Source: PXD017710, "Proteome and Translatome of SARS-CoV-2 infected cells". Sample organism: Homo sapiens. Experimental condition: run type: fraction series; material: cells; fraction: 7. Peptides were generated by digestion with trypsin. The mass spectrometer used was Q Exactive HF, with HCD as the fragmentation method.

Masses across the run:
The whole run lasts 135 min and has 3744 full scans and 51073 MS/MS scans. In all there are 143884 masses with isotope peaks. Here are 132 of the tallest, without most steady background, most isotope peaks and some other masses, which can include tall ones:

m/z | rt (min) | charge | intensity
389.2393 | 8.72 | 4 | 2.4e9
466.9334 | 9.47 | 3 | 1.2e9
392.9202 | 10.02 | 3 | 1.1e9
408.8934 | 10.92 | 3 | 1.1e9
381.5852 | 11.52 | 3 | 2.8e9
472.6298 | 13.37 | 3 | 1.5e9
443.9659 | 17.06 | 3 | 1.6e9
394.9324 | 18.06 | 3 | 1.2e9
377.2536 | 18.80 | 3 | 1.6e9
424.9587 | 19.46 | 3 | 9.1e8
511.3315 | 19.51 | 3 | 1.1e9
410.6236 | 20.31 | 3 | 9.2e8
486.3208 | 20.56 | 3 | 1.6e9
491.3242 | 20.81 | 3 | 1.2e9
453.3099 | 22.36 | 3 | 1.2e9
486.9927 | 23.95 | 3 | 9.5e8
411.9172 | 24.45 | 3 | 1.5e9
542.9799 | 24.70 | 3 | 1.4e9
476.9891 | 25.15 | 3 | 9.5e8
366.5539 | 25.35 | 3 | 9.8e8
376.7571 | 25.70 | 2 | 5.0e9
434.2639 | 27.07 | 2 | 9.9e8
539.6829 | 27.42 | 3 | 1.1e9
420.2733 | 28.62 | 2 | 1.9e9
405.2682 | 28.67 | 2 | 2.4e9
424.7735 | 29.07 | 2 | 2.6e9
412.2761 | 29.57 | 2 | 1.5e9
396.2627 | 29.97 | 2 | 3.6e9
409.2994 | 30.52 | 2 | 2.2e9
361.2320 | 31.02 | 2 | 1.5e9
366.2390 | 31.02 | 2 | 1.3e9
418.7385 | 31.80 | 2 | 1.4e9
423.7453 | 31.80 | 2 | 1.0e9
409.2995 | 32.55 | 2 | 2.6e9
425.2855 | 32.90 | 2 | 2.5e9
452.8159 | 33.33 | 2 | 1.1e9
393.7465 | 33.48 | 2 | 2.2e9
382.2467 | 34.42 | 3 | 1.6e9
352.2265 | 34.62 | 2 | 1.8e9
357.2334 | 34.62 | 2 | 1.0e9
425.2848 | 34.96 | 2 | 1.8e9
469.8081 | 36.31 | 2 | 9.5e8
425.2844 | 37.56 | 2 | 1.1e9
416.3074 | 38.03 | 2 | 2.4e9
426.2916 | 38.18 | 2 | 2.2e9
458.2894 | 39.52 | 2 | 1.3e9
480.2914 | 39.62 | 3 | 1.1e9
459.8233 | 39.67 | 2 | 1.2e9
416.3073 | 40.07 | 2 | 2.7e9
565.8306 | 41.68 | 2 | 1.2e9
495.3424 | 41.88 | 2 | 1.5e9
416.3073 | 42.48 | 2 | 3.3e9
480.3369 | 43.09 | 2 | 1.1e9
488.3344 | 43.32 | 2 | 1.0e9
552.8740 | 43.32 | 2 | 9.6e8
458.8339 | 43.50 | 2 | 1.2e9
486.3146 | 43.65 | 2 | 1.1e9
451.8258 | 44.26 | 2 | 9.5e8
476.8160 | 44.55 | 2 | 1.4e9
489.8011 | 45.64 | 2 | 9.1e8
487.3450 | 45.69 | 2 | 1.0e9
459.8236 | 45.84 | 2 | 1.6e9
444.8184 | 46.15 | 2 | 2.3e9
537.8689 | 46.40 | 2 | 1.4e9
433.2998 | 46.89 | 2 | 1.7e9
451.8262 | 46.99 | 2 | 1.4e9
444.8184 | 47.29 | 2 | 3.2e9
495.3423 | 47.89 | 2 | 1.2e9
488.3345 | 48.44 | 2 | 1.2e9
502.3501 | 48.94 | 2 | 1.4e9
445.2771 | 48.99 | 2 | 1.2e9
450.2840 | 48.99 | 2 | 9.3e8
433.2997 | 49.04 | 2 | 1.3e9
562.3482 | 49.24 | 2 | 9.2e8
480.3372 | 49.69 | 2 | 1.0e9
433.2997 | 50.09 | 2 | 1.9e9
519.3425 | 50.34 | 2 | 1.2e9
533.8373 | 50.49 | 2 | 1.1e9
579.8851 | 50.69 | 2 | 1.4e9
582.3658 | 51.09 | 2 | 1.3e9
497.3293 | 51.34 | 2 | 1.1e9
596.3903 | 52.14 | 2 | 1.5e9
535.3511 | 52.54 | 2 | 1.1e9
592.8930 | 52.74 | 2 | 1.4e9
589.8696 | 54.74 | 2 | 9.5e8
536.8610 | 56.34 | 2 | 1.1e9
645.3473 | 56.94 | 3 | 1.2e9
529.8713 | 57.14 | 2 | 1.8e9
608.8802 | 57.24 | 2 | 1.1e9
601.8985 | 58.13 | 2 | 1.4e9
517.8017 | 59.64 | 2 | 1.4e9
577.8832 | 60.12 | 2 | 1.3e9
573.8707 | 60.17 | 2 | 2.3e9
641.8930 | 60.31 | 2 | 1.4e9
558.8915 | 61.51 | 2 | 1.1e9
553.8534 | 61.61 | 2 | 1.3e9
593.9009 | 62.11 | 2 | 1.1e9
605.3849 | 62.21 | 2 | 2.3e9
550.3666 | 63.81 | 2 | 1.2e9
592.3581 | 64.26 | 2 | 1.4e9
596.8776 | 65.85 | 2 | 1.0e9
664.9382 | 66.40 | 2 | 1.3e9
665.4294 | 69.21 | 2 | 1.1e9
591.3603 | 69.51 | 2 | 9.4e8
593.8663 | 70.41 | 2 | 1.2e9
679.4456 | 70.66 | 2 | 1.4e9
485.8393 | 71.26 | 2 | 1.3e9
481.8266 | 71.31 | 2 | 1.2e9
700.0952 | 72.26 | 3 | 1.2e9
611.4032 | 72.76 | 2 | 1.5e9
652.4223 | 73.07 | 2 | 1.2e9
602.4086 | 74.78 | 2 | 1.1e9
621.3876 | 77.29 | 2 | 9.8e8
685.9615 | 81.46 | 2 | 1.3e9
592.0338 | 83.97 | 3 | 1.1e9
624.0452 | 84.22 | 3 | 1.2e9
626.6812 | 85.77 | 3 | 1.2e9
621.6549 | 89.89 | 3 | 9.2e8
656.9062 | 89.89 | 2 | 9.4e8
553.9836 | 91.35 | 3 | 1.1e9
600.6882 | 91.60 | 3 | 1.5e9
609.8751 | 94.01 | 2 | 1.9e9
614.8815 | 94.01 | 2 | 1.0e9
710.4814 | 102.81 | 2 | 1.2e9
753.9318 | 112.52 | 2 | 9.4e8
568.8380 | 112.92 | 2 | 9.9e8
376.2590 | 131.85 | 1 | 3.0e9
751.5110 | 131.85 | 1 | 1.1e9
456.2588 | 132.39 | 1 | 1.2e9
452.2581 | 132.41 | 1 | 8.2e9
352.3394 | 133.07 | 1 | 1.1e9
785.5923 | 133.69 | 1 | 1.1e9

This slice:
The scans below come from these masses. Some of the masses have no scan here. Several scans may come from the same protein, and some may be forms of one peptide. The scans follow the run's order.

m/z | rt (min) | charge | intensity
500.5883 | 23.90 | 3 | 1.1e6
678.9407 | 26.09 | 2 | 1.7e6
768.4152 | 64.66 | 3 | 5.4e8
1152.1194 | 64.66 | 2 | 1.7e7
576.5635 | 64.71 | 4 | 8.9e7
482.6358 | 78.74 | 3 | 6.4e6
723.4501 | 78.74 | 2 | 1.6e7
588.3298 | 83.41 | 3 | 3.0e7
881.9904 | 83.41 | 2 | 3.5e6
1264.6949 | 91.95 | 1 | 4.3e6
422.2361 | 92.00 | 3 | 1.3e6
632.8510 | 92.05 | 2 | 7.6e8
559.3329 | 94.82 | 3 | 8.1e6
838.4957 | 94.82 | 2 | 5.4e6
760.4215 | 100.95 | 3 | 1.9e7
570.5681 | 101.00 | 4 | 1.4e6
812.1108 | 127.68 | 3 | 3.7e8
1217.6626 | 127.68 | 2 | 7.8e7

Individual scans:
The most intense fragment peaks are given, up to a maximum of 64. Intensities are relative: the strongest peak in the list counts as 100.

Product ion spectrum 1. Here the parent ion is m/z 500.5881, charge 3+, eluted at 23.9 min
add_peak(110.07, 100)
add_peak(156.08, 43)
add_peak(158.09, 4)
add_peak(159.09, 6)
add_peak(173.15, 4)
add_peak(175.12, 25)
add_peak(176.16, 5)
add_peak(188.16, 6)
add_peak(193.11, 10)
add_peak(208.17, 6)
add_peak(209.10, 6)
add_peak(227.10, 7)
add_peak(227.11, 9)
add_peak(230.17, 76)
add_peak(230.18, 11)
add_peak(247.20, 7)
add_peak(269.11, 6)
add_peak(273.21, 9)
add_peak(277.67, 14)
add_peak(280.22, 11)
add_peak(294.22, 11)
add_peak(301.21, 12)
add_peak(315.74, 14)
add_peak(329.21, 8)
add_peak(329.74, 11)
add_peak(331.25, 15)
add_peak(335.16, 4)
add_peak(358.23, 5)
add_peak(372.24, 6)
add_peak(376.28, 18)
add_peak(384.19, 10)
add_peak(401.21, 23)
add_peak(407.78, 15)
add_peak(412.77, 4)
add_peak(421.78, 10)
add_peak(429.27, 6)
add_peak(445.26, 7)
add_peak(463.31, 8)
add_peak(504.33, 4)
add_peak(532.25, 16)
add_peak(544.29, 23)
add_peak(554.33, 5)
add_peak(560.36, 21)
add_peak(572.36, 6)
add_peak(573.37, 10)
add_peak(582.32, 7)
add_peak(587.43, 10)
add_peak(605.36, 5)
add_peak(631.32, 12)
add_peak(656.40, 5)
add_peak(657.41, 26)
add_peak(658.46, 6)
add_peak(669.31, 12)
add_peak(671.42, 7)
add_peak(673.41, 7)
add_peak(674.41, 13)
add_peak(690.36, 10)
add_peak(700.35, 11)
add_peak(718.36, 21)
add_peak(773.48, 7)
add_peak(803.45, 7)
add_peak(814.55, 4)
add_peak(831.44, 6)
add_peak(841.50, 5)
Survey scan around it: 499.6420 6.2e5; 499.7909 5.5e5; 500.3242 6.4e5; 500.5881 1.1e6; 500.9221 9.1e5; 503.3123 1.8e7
Peak annotations:
* 175.12 = y(1) +R
* 401.21 = y(3) +PE
* 532.25 = y(4) +M
* 669.31 = y(5) +H
* 335.16 = y(5)(2+)
* 301.21 = b(1) +[TMT6plex]-A
* 429.27 = b(2) +Q
* 544.29 = b(3) +D
* 631.32 = b(4) +S
* 718.36 = b(5) +S
* 831.44 = b(6) +L
* 158.09 = y(1)-NH3
* 384.19 = y(3)-NH3
* 700.35 = b(5)-H2O
* 273.21 = a(1)
* 690.36 = a(5)
* 803.45 = a(6)
* 110.07 = imm H
* 230.17 = tag ion
Assignment: [TMT6plex]-AQDSSLHMPER
Reliability: 99%
From: Myb-binding protein 1A (MYBBP1A, Q9BQG0)

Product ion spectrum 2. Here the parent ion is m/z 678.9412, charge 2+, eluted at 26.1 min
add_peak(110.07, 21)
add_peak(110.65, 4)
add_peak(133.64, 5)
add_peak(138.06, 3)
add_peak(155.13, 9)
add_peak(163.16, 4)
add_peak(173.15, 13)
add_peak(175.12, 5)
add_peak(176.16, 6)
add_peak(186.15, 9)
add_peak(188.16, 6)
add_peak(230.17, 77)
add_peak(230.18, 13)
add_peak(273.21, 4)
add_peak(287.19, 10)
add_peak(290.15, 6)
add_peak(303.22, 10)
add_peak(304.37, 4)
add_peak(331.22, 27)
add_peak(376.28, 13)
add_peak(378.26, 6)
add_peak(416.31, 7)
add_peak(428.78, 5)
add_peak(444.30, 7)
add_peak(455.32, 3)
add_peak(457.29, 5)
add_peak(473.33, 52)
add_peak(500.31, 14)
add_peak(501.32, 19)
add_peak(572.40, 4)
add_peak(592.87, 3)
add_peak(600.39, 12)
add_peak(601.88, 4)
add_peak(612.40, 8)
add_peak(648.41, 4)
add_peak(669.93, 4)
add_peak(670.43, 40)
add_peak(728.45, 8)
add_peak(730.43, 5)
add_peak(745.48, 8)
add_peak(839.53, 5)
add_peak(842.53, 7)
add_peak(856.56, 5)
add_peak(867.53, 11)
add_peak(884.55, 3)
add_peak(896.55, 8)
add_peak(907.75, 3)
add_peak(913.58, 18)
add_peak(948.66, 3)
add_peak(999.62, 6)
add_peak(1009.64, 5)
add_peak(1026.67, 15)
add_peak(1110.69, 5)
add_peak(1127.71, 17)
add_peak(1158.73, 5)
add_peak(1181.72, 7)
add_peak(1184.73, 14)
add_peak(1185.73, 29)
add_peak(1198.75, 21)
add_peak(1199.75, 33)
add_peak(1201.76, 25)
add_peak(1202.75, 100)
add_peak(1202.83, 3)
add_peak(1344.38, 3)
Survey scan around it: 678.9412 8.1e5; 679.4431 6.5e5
Peak annotations:
* 376.28 = y(1) +K[TMT6plex]
* 473.33 = y(2) +P
* 856.56 = y(5) +VQR
* 428.78 = y(5)(2+)
* 913.58 = y(6) +G
* 457.29 = y(6)(2+)
* 1026.67 = y(7) +L
* 331.22 = b(1) +[TMT6plex]-T
* 444.30 = b(2) +L
* 501.32 = b(3) +G
* 600.39 = b(4) +V
* 728.45 = b(5) +Q
* 884.55 = b(6) +R
* 455.32 = y(2)-H2O
* 612.40 = y(3)-NH3
* 839.53 = y(5)-NH3
* 896.55 = y(6)-NH3
* 1009.64 = y(7)-NH3
* 867.53 = b(6)-NH3
* 303.22 = a(1)
* 416.31 = a(2)
* 572.40 = a(4)
* 669.93 = parent-H2O(2+)
* 670.43 = parent-NH3(2+)
* 230.17 = tag ion
Assignment: [TMT6plex]-TLGVQRPK[TMT6plex]
Reliability: 99%
From: Myb-binding protein 1A (MYBBP1A, Q9BQG0)

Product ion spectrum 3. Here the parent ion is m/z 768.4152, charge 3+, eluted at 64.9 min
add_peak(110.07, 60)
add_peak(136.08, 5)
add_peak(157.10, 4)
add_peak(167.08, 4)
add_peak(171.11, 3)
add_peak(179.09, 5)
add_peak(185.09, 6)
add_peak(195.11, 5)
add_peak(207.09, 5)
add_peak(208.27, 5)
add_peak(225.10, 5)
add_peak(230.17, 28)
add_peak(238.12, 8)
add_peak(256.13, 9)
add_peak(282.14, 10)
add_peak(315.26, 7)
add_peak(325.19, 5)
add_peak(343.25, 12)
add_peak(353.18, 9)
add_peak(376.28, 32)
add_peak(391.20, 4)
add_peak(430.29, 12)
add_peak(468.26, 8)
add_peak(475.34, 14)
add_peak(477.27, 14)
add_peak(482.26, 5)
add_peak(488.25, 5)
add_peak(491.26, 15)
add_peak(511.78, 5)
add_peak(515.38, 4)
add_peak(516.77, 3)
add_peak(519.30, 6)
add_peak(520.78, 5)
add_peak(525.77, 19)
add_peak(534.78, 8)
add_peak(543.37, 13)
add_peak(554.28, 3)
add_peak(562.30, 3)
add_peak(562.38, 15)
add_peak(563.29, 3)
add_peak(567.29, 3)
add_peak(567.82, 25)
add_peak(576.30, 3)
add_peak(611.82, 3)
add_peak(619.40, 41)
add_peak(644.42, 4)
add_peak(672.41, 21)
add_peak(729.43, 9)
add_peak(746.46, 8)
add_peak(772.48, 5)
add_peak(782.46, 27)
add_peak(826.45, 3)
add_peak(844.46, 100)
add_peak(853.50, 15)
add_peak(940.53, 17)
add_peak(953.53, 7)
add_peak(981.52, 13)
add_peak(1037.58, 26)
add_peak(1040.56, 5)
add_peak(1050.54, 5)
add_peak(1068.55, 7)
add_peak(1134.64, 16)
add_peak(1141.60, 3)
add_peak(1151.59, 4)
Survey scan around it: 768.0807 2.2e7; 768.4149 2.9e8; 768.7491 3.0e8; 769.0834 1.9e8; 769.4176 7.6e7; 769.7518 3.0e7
Peak annotations:
* 376.28 = y(1) +K[TMT6plex]
* 475.34 = y(2) +V
* 562.38 = y(3) +S
* 619.40 = y(4) +G
* 782.46 = y(5) +Y
* 853.50 = y(6) +A
* 940.53 = y(7) +S
* 1037.58 = y(8) +P
* 519.30 = y(8)(2+)
* 1134.64 = y(9) +P
* 567.82 = y(9)(2+)
* 343.25 = b(1) +[TMT6plex]-L
* 430.29 = b(2) +S
* 543.37 = b(3) +L
* 672.41 = b(4) +E
* 729.43 = b(5) +G
* 844.46 = b(6) +D
* 981.52 = b(7) +H
* 491.26 = b(7)(2+)
* 1068.55 = b(8) +S
* 534.78 = b(8)(2+)
* 826.45 = b(6)-H2O
* 482.26 = b(7)-H2O(2+)
* 1050.54 = b(8)-H2O
* 525.77 = b(8)-H2O(2+)
* 1151.59 = b(9)-H2O
* 576.30 = b(9)-H2O(2+)
* 315.26 = a(1)
* 515.38 = a(3)
* 644.42 = a(4)
* 953.53 = a(7)
* 1040.56 = a(8)
* 157.10 = int(PS-CO)
* 167.08 = int(PS-H2O)
* 185.09 = int(PS)
* 195.11 = int(PP)
* 207.09 = int(HS-H2O)
* 225.10 = int(HS)
* 238.12 = int(PSA-H2O)
* 256.13 = int(PSA)
* 282.14 = int(PPS)
* 353.18 = int(PPSA)
* 110.07 = imm H
* 136.08 = imm Y
* 230.17 = tag ion
Assignment: [TMT6plex]-LSLEGDHSTPPSAYGSVK[TMT6plex]
Reliability: 99%
From: Annexin A2 (ANXA2, P07355) (or a close relative)

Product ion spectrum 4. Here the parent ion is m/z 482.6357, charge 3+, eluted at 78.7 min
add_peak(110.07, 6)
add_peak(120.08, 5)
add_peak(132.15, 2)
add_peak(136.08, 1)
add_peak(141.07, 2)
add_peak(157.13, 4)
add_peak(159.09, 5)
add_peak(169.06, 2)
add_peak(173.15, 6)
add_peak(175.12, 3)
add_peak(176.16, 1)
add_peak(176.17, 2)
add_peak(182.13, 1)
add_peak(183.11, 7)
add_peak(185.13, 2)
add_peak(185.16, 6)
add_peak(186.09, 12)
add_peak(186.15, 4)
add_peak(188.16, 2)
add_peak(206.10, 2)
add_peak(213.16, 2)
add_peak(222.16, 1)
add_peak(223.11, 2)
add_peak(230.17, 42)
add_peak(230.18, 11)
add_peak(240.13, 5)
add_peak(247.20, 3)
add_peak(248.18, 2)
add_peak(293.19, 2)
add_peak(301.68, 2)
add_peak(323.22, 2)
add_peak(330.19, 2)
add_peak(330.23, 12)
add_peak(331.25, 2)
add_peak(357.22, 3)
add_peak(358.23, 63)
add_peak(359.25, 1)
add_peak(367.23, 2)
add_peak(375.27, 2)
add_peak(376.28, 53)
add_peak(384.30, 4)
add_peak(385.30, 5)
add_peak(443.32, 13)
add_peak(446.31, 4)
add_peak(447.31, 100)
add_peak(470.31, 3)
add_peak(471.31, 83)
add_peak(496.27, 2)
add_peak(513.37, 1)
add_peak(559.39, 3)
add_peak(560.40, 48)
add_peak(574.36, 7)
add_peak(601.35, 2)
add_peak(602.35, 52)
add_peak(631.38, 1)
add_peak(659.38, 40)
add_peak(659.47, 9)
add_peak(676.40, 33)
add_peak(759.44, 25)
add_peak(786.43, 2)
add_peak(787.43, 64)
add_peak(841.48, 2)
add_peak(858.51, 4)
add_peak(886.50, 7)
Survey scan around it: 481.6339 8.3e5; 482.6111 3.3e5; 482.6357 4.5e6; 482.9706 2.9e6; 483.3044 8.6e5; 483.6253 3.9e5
Peak annotations:
* 376.28 = y(1) +K[TMT6plex]
* 447.31 = y(2) +A
* 560.40 = y(3) +L
* 659.47 = y(4) +V
* 330.23 = y(4)(2+)
* 358.23 = b(1) +[TMT6plex]-Q
* 471.31 = b(2) +L
* 602.35 = b(3) +M
* 659.38 = b(4) +G
* 787.43 = b(5) +Q
* 886.50 = b(6) +V
* 359.25 = y(1)-NH3
* 443.32 = a(2)
* 574.36 = a(3)
* 631.38 = a(4)
* 759.44 = a(5)
* 858.51 = a(6)
* 157.13 = int(LA-CO)
* 185.13 = int(LA)
* 185.16 = int(VL-CO)
* 186.09 = int(GQ)
* 213.16 = int(VL)
* 230.17 = tag ion
Assignment: [TMT6plex]-QLMGQVLAK[TMT6plex]
Reliability: 99%
From: Myb-binding protein 1A (MYBBP1A, Q9BQG0)

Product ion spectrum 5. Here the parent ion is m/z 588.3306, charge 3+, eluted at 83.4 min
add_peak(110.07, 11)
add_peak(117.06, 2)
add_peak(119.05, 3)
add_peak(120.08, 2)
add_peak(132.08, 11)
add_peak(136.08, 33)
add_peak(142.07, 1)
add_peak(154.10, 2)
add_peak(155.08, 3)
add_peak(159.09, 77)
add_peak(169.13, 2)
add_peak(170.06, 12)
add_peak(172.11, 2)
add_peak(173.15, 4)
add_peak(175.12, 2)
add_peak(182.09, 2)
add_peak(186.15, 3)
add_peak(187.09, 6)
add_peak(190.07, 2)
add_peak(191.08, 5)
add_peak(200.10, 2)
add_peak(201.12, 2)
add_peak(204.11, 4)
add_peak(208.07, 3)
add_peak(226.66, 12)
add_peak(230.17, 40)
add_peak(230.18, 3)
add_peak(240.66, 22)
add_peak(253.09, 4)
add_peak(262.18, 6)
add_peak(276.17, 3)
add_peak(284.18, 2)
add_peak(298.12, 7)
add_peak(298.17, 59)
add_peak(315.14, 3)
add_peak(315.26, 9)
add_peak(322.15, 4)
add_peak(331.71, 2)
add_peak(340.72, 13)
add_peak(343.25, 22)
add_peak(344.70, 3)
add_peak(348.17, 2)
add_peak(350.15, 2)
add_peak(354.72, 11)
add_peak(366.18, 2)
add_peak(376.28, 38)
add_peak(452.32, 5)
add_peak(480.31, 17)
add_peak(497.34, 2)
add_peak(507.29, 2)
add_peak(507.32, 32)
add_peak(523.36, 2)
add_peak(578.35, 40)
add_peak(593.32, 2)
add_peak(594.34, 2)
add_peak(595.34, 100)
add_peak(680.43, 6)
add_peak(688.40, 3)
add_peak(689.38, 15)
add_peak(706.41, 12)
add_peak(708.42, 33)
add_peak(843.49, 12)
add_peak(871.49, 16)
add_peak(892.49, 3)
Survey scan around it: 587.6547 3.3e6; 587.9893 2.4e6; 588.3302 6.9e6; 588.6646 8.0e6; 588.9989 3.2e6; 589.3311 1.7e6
Peak annotations:
* 376.28 = y(1) +K[TMT6plex]
* 507.32 = y(2) +M
* 578.35 = y(3) +A
* 706.41 = y(4) +Q
* 892.49 = y(5) +W
* 343.25 = b(1) +[TMT6plex]-L
* 480.31 = b(2) +H
* 240.66 = b(2)(2+)
* 595.34 = b(3) +D
* 298.17 = b(3)(2+)
* 708.42 = b(4) +L
* 354.72 = b(4)(2+)
* 871.49 = b(5) +Y
* 593.32 = b(7)(2+) +WQ
* 688.40 = y(4)-H2O
* 689.38 = y(4)-NH3
* 315.26 = a(1)
* 452.32 = a(2)
* 680.43 = a(4)
* 843.49 = a(5)
* 172.11 = int(QA-CO)
* 200.10 = int(QA)
* 253.09 = int(HD)
* 315.14 = int(WQ)
* 322.15 = int(YW-CO)
* 350.15 = int(YW)
* 366.18 = int(HDL)
* 110.07 = imm H
* 136.08 = imm Y
* 159.09 = imm W
* 230.17 = tag ion
Assignment: [TMT6plex]-LHDLYWQAMK[TMT6plex]
Reliability: 99%
From: Myb-binding protein 1A (MYBBP1A, Q9BQG0)

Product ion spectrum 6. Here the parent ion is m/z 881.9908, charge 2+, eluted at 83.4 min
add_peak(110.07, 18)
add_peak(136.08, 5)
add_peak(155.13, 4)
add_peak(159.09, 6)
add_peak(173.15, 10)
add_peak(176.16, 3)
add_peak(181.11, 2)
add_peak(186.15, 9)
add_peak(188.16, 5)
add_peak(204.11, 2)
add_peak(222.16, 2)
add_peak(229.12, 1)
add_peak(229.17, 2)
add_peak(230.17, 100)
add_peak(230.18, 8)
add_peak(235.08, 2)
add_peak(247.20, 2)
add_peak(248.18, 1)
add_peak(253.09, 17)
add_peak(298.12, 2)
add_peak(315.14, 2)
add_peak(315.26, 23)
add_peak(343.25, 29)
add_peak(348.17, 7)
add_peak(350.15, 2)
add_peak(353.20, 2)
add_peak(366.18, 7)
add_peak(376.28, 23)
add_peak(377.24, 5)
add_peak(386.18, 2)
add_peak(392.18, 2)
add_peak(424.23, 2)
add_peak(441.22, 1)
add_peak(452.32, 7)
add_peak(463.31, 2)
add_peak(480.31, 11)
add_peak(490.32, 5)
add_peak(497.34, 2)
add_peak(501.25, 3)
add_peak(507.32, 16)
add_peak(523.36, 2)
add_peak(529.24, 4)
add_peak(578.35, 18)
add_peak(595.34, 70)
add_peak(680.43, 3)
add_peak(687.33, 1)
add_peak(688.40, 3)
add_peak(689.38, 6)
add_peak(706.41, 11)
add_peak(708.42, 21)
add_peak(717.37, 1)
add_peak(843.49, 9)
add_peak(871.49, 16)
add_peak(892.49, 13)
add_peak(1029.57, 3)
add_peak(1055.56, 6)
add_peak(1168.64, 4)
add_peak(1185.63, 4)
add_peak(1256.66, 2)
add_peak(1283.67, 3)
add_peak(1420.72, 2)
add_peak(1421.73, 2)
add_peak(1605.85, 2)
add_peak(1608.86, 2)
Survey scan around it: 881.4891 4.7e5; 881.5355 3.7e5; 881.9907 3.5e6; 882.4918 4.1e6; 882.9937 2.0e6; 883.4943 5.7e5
Same neutral mass as scan 5, at another charge and at about the same time. Recurring here: scan 5's b(3), b(4), b(5), y(1), y(2), y(3), y(4) and y(5).
Peak annotations:
* 376.28 = y(1) +K[TMT6plex]
* 507.32 = y(2) +M
* 578.35 = y(3) +A
* 706.41 = y(4) +Q
* 892.49 = y(5) +W
* 1055.56 = y(6) +Y
* 1168.64 = y(7) +L
* 1283.67 = y(8) +D
* 1420.72 = y(9) +H
* 343.25 = b(1) +[TMT6plex]-L
* 480.31 = b(2) +H
* 595.34 = b(3) +D
* 708.42 = b(4) +L
* 871.49 = b(5) +Y
* 1185.63 = b(7) +WQ
* 1256.66 = b(8) +A
* 688.40 = y(4)-H2O
* 689.38 = y(4)-NH3
* 315.26 = a(1)
* 452.32 = a(2)
* 680.43 = a(4)
* 843.49 = a(5)
* 229.12 = int(DL)
* 253.09 = int(HD)
* 315.14 = int(WQ)
* 350.15 = int(YW)
* 366.18 = int(HDL)
* 386.18 = int(WQA)
* 392.18 = int(DLY)
* 529.24 = int(HDLY)
* 110.07 = imm H
* 136.08 = imm Y
* 159.09 = imm W
* 230.17 = tag ion
* 1421.73 = y(9) 13C
Assignment: [TMT6plex]-LHDLYWQAMK[TMT6plex]
Reliability: 99%
From: Myb-binding protein 1A (MYBBP1A, Q9BQG0)

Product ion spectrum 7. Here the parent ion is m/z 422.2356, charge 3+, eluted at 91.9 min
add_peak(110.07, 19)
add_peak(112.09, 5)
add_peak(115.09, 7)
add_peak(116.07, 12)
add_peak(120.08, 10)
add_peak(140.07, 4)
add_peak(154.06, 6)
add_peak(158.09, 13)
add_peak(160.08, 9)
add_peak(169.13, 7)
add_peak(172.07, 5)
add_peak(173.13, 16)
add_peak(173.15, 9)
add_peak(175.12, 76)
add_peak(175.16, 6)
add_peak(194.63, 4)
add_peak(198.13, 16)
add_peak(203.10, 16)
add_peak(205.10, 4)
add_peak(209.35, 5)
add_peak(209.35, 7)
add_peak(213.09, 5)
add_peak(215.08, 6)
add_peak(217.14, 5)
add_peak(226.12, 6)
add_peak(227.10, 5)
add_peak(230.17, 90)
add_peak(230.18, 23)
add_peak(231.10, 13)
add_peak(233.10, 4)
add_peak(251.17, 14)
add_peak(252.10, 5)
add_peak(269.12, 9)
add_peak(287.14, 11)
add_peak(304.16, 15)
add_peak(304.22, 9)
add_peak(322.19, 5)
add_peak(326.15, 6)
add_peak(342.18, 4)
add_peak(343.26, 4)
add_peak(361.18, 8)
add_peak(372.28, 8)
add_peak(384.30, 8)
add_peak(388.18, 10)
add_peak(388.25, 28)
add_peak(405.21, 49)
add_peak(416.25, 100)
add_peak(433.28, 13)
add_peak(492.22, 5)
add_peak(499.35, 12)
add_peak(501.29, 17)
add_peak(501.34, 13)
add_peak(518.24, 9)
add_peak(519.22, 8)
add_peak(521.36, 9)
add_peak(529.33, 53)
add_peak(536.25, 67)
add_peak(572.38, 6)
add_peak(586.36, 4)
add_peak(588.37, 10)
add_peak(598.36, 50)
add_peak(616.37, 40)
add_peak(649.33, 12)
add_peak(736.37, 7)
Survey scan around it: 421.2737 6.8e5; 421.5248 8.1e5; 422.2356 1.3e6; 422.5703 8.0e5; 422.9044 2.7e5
Peak annotations:
* 175.12 = y(1) +R
* 304.16 = y(2) +E
* 405.21 = y(3) +T
* 536.25 = y(4) +M
* 649.33 = y(5) +I
* 736.37 = y(6) +S
* 416.25 = b(1) +[TMT6plex]-W
* 529.33 = b(2) +I
* 616.37 = b(3) +S
* 158.09 = y(1)-NH3
* 287.14 = y(2)-NH3
* 388.18 = y(3)-NH3
* 518.24 = y(4)-H2O
* 519.22 = y(4)-NH3
* 598.36 = b(3)-H2O
* 388.25 = a(1)
* 501.34 = a(2)
* 588.37 = a(3)
* 203.10 = int(TE-CO)
* 205.10 = int(MT-CO)
* 213.09 = int(TE-H2O)
* 215.08 = int(MT-H2O)
* 231.10 = int(TE)
* 233.10 = int(MT)
* 112.09 = imm R-NH3
* 230.17 = tag ion
Assignment: [TMT6plex]-WISIMTER
Reliability: 99%
From: Annexin A2 (ANXA2, P07355) (or a close relative)

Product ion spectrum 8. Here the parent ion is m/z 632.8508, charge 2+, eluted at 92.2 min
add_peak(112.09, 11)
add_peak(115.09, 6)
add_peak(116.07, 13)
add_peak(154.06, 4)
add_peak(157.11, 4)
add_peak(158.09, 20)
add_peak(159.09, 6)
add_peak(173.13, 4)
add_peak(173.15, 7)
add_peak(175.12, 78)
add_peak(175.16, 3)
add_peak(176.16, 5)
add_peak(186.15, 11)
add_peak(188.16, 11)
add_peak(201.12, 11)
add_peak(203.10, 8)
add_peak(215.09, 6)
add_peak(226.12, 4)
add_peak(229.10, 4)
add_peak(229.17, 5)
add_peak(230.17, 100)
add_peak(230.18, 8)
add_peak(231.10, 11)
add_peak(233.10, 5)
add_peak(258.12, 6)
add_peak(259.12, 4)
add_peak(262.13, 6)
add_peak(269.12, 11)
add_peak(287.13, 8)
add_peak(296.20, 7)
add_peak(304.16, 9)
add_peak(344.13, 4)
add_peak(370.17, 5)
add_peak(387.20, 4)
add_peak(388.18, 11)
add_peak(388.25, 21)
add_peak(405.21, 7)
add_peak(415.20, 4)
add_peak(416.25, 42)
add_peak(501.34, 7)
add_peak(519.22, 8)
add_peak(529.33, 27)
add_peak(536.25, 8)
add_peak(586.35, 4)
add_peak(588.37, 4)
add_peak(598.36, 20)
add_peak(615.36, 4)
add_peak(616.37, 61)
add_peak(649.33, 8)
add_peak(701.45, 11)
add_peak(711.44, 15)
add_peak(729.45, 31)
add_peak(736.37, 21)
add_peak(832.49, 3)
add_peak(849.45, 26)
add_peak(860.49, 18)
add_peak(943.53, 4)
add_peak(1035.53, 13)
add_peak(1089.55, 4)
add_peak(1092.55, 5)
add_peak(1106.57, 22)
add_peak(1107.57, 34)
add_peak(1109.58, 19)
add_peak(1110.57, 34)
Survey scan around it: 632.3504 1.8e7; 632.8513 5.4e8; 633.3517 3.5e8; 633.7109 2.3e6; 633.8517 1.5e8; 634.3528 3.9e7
The same neutral mass as scan 7, at another charge and at about the same time. The peaks in common include scan 7's b(2), b(3), y(1), y(2), y(3), y(4), y(5) and y(6).
Peak annotations:
* 175.12 = y(1) +R
* 304.16 = y(2) +E
* 405.21 = y(3) +T
* 536.25 = y(4) +M
* 649.33 = y(5) +I
* 736.37 = y(6) +S
* 849.45 = y(7) +I
* 416.25 = b(1) +[TMT6plex]-W
* 529.33 = b(2) +I
* 616.37 = b(3) +S
* 729.45 = b(4) +I
* 860.49 = b(5) +M
* 157.11 = y(1)-H2O
* 158.09 = y(1)-NH3
* 287.13 = y(2)-NH3
* 387.20 = y(3)-H2O
* 388.18 = y(3)-NH3
* 519.22 = y(4)-NH3
* 598.36 = b(3)-H2O
* 711.44 = b(4)-H2O
* 943.53 = b(6)-H2O
* 388.25 = a(1)
* 501.34 = a(2)
* 588.37 = a(3)
* 701.45 = a(4)
* 832.49 = a(5)
* 173.13 = int(IS-CO)
* 201.12 = int(IS)
* 203.10 = int(TE-CO)
* 215.09 = int(MT-H2O)
* 231.10 = int(TE)
* 233.10 = int(MT)
* 112.09 = imm R-NH3
* 159.09 = imm W
* 230.17 = tag ion
Assignment: [TMT6plex]-WISIMTER
Reliability: 99%
From: Annexin A2 (ANXA2, P07355) (or a close relative)

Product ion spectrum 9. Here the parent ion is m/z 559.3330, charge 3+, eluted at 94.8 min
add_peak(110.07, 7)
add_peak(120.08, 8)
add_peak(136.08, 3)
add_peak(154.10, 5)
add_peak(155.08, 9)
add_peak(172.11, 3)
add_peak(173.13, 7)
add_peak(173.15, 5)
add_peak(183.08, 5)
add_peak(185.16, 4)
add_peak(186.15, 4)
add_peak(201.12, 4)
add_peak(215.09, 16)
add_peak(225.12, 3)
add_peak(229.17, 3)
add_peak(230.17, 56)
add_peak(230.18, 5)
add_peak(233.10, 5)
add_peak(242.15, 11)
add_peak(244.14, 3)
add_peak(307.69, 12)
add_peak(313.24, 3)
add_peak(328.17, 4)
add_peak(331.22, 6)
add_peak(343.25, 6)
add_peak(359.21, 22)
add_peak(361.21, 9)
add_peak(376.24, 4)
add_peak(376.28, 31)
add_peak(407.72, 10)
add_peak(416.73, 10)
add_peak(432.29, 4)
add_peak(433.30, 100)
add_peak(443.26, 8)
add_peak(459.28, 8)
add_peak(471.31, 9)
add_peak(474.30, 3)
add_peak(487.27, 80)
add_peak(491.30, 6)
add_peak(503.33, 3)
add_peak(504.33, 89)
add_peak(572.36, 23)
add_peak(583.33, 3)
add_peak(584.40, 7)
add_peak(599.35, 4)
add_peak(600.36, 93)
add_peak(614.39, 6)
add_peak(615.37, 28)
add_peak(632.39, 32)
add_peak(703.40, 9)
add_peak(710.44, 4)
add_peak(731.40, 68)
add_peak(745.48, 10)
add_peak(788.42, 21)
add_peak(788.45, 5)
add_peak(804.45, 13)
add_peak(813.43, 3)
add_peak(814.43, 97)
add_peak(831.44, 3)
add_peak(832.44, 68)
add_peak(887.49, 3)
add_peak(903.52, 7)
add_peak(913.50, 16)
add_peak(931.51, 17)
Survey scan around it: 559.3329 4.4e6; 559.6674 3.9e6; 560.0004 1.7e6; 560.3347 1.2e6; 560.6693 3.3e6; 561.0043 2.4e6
Peak annotations:
* 376.28 = y(1) +K[TMT6plex]
* 433.30 = y(2) +G
* 504.33 = y(3) +A
* 632.39 = y(4) +Q
* 745.48 = y(5) +L
* 359.21 = b(1) +[TMT6plex]-E
* 487.27 = b(2) +Q
* 600.36 = b(3) +L
* 731.40 = b(4) +M
* 832.44 = b(5) +T
* 931.51 = b(6) +V
* 614.39 = y(4)-H2O
* 615.37 = y(4)-NH3
* 583.33 = b(3)-NH3
* 814.43 = b(5)-H2O
* 913.50 = b(6)-H2O
* 331.22 = a(1)
* 459.28 = a(2)
* 572.36 = a(3)
* 703.40 = a(4)
* 804.45 = a(5)
* 903.52 = a(6)
* 173.13 = int(TV-CO)
* 201.12 = int(TV)
* 215.09 = int(MT-H2O)
* 233.10 = int(MT)
* 242.15 = int(QL)
* 230.17 = tag ion
Assignment: [TMT6plex]-EQLMTVLQAGK[TMT6plex]
Reliability: 99%
From: Myb-binding protein 1A (MYBBP1A, Q9BQG0)

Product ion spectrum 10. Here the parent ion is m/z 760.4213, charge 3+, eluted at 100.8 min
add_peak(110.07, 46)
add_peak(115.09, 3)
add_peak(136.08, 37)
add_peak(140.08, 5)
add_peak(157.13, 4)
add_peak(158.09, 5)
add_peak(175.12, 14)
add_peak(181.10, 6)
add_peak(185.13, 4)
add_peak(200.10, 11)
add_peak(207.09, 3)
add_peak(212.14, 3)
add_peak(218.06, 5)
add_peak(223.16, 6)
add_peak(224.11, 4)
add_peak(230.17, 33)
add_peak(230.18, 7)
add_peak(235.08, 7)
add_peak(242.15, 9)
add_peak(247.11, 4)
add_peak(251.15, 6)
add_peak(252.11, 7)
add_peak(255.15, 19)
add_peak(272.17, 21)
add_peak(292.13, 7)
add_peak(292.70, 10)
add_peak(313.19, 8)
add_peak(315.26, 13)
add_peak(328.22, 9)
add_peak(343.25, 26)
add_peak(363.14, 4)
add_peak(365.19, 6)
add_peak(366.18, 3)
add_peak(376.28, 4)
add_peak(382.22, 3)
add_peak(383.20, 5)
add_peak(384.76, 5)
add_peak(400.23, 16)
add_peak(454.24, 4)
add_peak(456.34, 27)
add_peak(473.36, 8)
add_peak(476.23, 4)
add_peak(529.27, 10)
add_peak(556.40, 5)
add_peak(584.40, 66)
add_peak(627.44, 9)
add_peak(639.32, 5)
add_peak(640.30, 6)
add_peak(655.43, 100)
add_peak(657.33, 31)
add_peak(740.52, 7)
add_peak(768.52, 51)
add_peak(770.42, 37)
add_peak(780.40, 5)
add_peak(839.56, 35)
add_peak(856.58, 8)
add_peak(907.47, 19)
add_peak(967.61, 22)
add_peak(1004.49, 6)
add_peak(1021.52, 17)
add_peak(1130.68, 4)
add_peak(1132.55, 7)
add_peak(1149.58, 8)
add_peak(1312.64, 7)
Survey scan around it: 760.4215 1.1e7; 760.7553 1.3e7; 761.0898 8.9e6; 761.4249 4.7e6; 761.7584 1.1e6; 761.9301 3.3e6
Peak annotations:
* 175.12 = y(1) +R
* 272.17 = y(2) +P
* 400.23 = y(3) +Q
* 529.27 = y(4) +E
* 657.33 = y(5) +Q
* 770.42 = y(6) +L
* 907.47 = y(7) +H
* 454.24 = y(7)(2+)
* 1021.52 = y(8) +N
* 1149.58 = y(9) +Q
* 1312.64 = y(10) +Y
* 343.25 = b(1) +[TMT6plex]-L
* 456.34 = b(2) +L
* 584.40 = b(3) +Q
* 655.43 = b(4) +A
* 768.52 = b(5) +L
* 839.56 = b(6) +A
* 967.61 = b(7) +Q
* 1130.68 = b(8) +Y
* 158.09 = y(1)-NH3
* 255.15 = y(2)-NH3
* 382.22 = y(3)-H2O
* 383.20 = y(3)-NH3
* 639.32 = y(5)-H2O
* 640.30 = y(5)-NH3
* 1004.49 = y(8)-NH3
* 1132.55 = y(9)-NH3
* 315.26 = a(1)
* 556.40 = a(3)
* 627.44 = a(4)
* 740.52 = a(5)
* 157.13 = int(AL-CO)
* 185.13 = int(AL)
* 200.10 = int(QA)
* 223.16 = int(HL-CO)
* 224.11 = int(NH-CO)
* 242.15 = int(LQ)
* 251.15 = int(HL)
* 252.11 = int(NH)
* 292.13 = int(QY)
* 313.19 = int(LQA)
* 365.19 = int(NHL)
* 110.07 = imm H
* 136.08 = imm Y
* 230.17 = tag ion
Assignment: [TMT6plex]-LLQALAQYQNHLQEQPR
Reliability: 99%
From: Myb-binding protein 1A (MYBBP1A, Q9BQG0)

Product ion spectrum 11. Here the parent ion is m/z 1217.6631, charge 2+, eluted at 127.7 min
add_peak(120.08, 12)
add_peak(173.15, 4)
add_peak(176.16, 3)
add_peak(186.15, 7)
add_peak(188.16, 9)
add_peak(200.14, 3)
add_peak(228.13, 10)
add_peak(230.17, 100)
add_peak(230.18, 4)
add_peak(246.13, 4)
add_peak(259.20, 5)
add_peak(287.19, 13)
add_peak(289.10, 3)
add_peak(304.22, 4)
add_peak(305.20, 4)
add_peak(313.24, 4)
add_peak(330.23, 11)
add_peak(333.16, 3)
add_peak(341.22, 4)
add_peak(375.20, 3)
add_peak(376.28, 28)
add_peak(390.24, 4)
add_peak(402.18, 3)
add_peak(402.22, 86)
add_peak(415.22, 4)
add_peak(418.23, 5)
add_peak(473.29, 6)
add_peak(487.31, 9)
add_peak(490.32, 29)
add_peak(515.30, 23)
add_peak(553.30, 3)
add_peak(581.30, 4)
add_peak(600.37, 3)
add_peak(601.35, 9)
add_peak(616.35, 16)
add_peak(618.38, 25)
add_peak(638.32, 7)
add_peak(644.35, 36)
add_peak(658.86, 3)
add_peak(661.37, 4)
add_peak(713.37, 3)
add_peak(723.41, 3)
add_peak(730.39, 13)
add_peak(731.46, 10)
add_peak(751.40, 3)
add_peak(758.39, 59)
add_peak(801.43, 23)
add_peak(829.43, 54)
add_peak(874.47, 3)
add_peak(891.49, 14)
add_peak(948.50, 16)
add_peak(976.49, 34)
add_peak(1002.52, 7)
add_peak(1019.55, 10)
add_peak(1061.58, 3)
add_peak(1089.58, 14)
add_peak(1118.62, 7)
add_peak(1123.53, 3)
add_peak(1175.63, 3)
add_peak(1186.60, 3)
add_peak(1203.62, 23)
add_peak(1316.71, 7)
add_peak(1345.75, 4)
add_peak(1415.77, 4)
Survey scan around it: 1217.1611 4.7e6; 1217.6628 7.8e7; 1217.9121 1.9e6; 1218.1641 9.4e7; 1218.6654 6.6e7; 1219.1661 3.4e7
Peak annotations:
* 376.28 = y(1) +K[TMT6plex]
* 490.32 = y(2) +N
* 618.38 = y(3) +Q
* 731.46 = y(4) +I
* 891.49 = y(5) +C[Carbamidomethyl]
* 1019.55 = y(6) +Q
* 1118.62 = y(7) +V
* 616.35 = y(8)(2+) +L
* 1345.75 = y(9) +N
* 287.19 = b(1) +[TMT6plex]-G
* 402.22 = b(2) +D
* 515.30 = b(3) +L
* 644.35 = b(4) +E
* 758.39 = b(5) +N
* 829.43 = b(6) +A
* 976.49 = b(7) +F
* 1089.58 = b(8) +L
* 1203.62 = b(9) +N
* 1316.71 = b(10) +L
* 1415.77 = b(11) +V
* 473.29 = y(2)-NH3
* 600.37 = y(3)-H2O
* 601.35 = y(3)-NH3
* 874.47 = y(5)-NH3
* 1002.52 = y(6)-NH3
* 1186.60 = b(9)-NH3
* 259.20 = a(1)
* 487.31 = a(3)
* 730.39 = a(5)
* 801.43 = a(6)
* 948.50 = a(7)
* 1061.58 = a(8)
* 1175.63 = a(9)
* 200.14 = int(LN-CO)
* 228.13 = int(LN)
* 289.10 = int(QC[Carbamidomethyl])
* 333.16 = int(NAF)
* 341.22 = int(LNL)
* 375.20 = int(FLN)
* 402.18 = int(QC[Carbamidomethyl]I)
* 120.08 = imm F
* 230.17 = tag ion
Assignment: [TMT6plex]-GDLENAFLNLVQC[Carbamidomethyl]IQNK[TMT6plex]
Reliability: 99%
From: Annexin A2 (ANXA2, P07355)

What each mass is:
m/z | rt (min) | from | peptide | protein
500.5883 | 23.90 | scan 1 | [TMT6plex]-AQDSSLHMPER | MYBBP1A
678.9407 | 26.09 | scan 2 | [TMT6plex]-TLGVQRPK[TMT6plex] | MYBBP1A
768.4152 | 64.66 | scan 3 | [TMT6plex]-LSLEGDHSTPPSAYGSVK[TMT6plex] | ANXA2 (or a close relative)
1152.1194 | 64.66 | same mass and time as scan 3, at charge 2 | [TMT6plex]-LSLEGDHSTPPSAYGSVK[TMT6plex] | ANXA2 (or a close relative)
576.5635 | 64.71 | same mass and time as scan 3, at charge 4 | [TMT6plex]-LSLEGDHSTPPSAYGSVK[TMT6plex] | ANXA2 (or a close relative)
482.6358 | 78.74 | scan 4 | [TMT6plex]-QLMGQVLAK[TMT6plex] | MYBBP1A
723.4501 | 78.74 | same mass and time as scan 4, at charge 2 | [TMT6plex]-QLMGQVLAK[TMT6plex] | MYBBP1A
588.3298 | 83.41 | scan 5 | [TMT6plex]-LHDLYWQAMK[TMT6plex] | MYBBP1A
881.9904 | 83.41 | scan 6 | [TMT6plex]-LHDLYWQAMK[TMT6plex] | MYBBP1A
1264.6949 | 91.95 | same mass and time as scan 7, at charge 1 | [TMT6plex]-WISIMTER | ANXA2 (or a close relative)
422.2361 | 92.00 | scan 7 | [TMT6plex]-WISIMTER | ANXA2 (or a close relative)
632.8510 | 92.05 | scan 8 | [TMT6plex]-WISIMTER | ANXA2 (or a close relative)
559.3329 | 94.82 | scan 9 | [TMT6plex]-EQLMTVLQAGK[TMT6plex] | MYBBP1A
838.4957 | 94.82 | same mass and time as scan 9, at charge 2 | [TMT6plex]-EQLMTVLQAGK[TMT6plex] | MYBBP1A
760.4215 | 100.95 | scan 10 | [TMT6plex]-LLQALAQYQNHLQEQPR | MYBBP1A
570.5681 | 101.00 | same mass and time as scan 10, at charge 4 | [TMT6plex]-LLQALAQYQNHLQEQPR | MYBBP1A
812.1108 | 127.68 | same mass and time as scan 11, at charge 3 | [TMT6plex]-GDLENAFLNLVQC[Carbamidomethyl]IQNK[TMT6plex] | ANXA2
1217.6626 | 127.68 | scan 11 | [TMT6plex]-GDLENAFLNLVQC[Carbamidomethyl]IQNK[TMT6plex] | ANXA2

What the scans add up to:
- Scans 1, 2, 4, 5, 6, 9 and 10: 6 peptides of Myb-binding protein 1A (MYBBP1A, Q9BQG0). These scans cover residues 162-178, 433-443, 758-768, 1054-1062 and 1131-1148 of its 1328 residues.
- Scans 3, 7, 8 and 11: 3 peptides of Annexin A2 (ANXA2, P07355). These scans cover residues 11-28, 213-220 and 250-266 of its 339 residues. 2 of the peptides could also come from a close relative.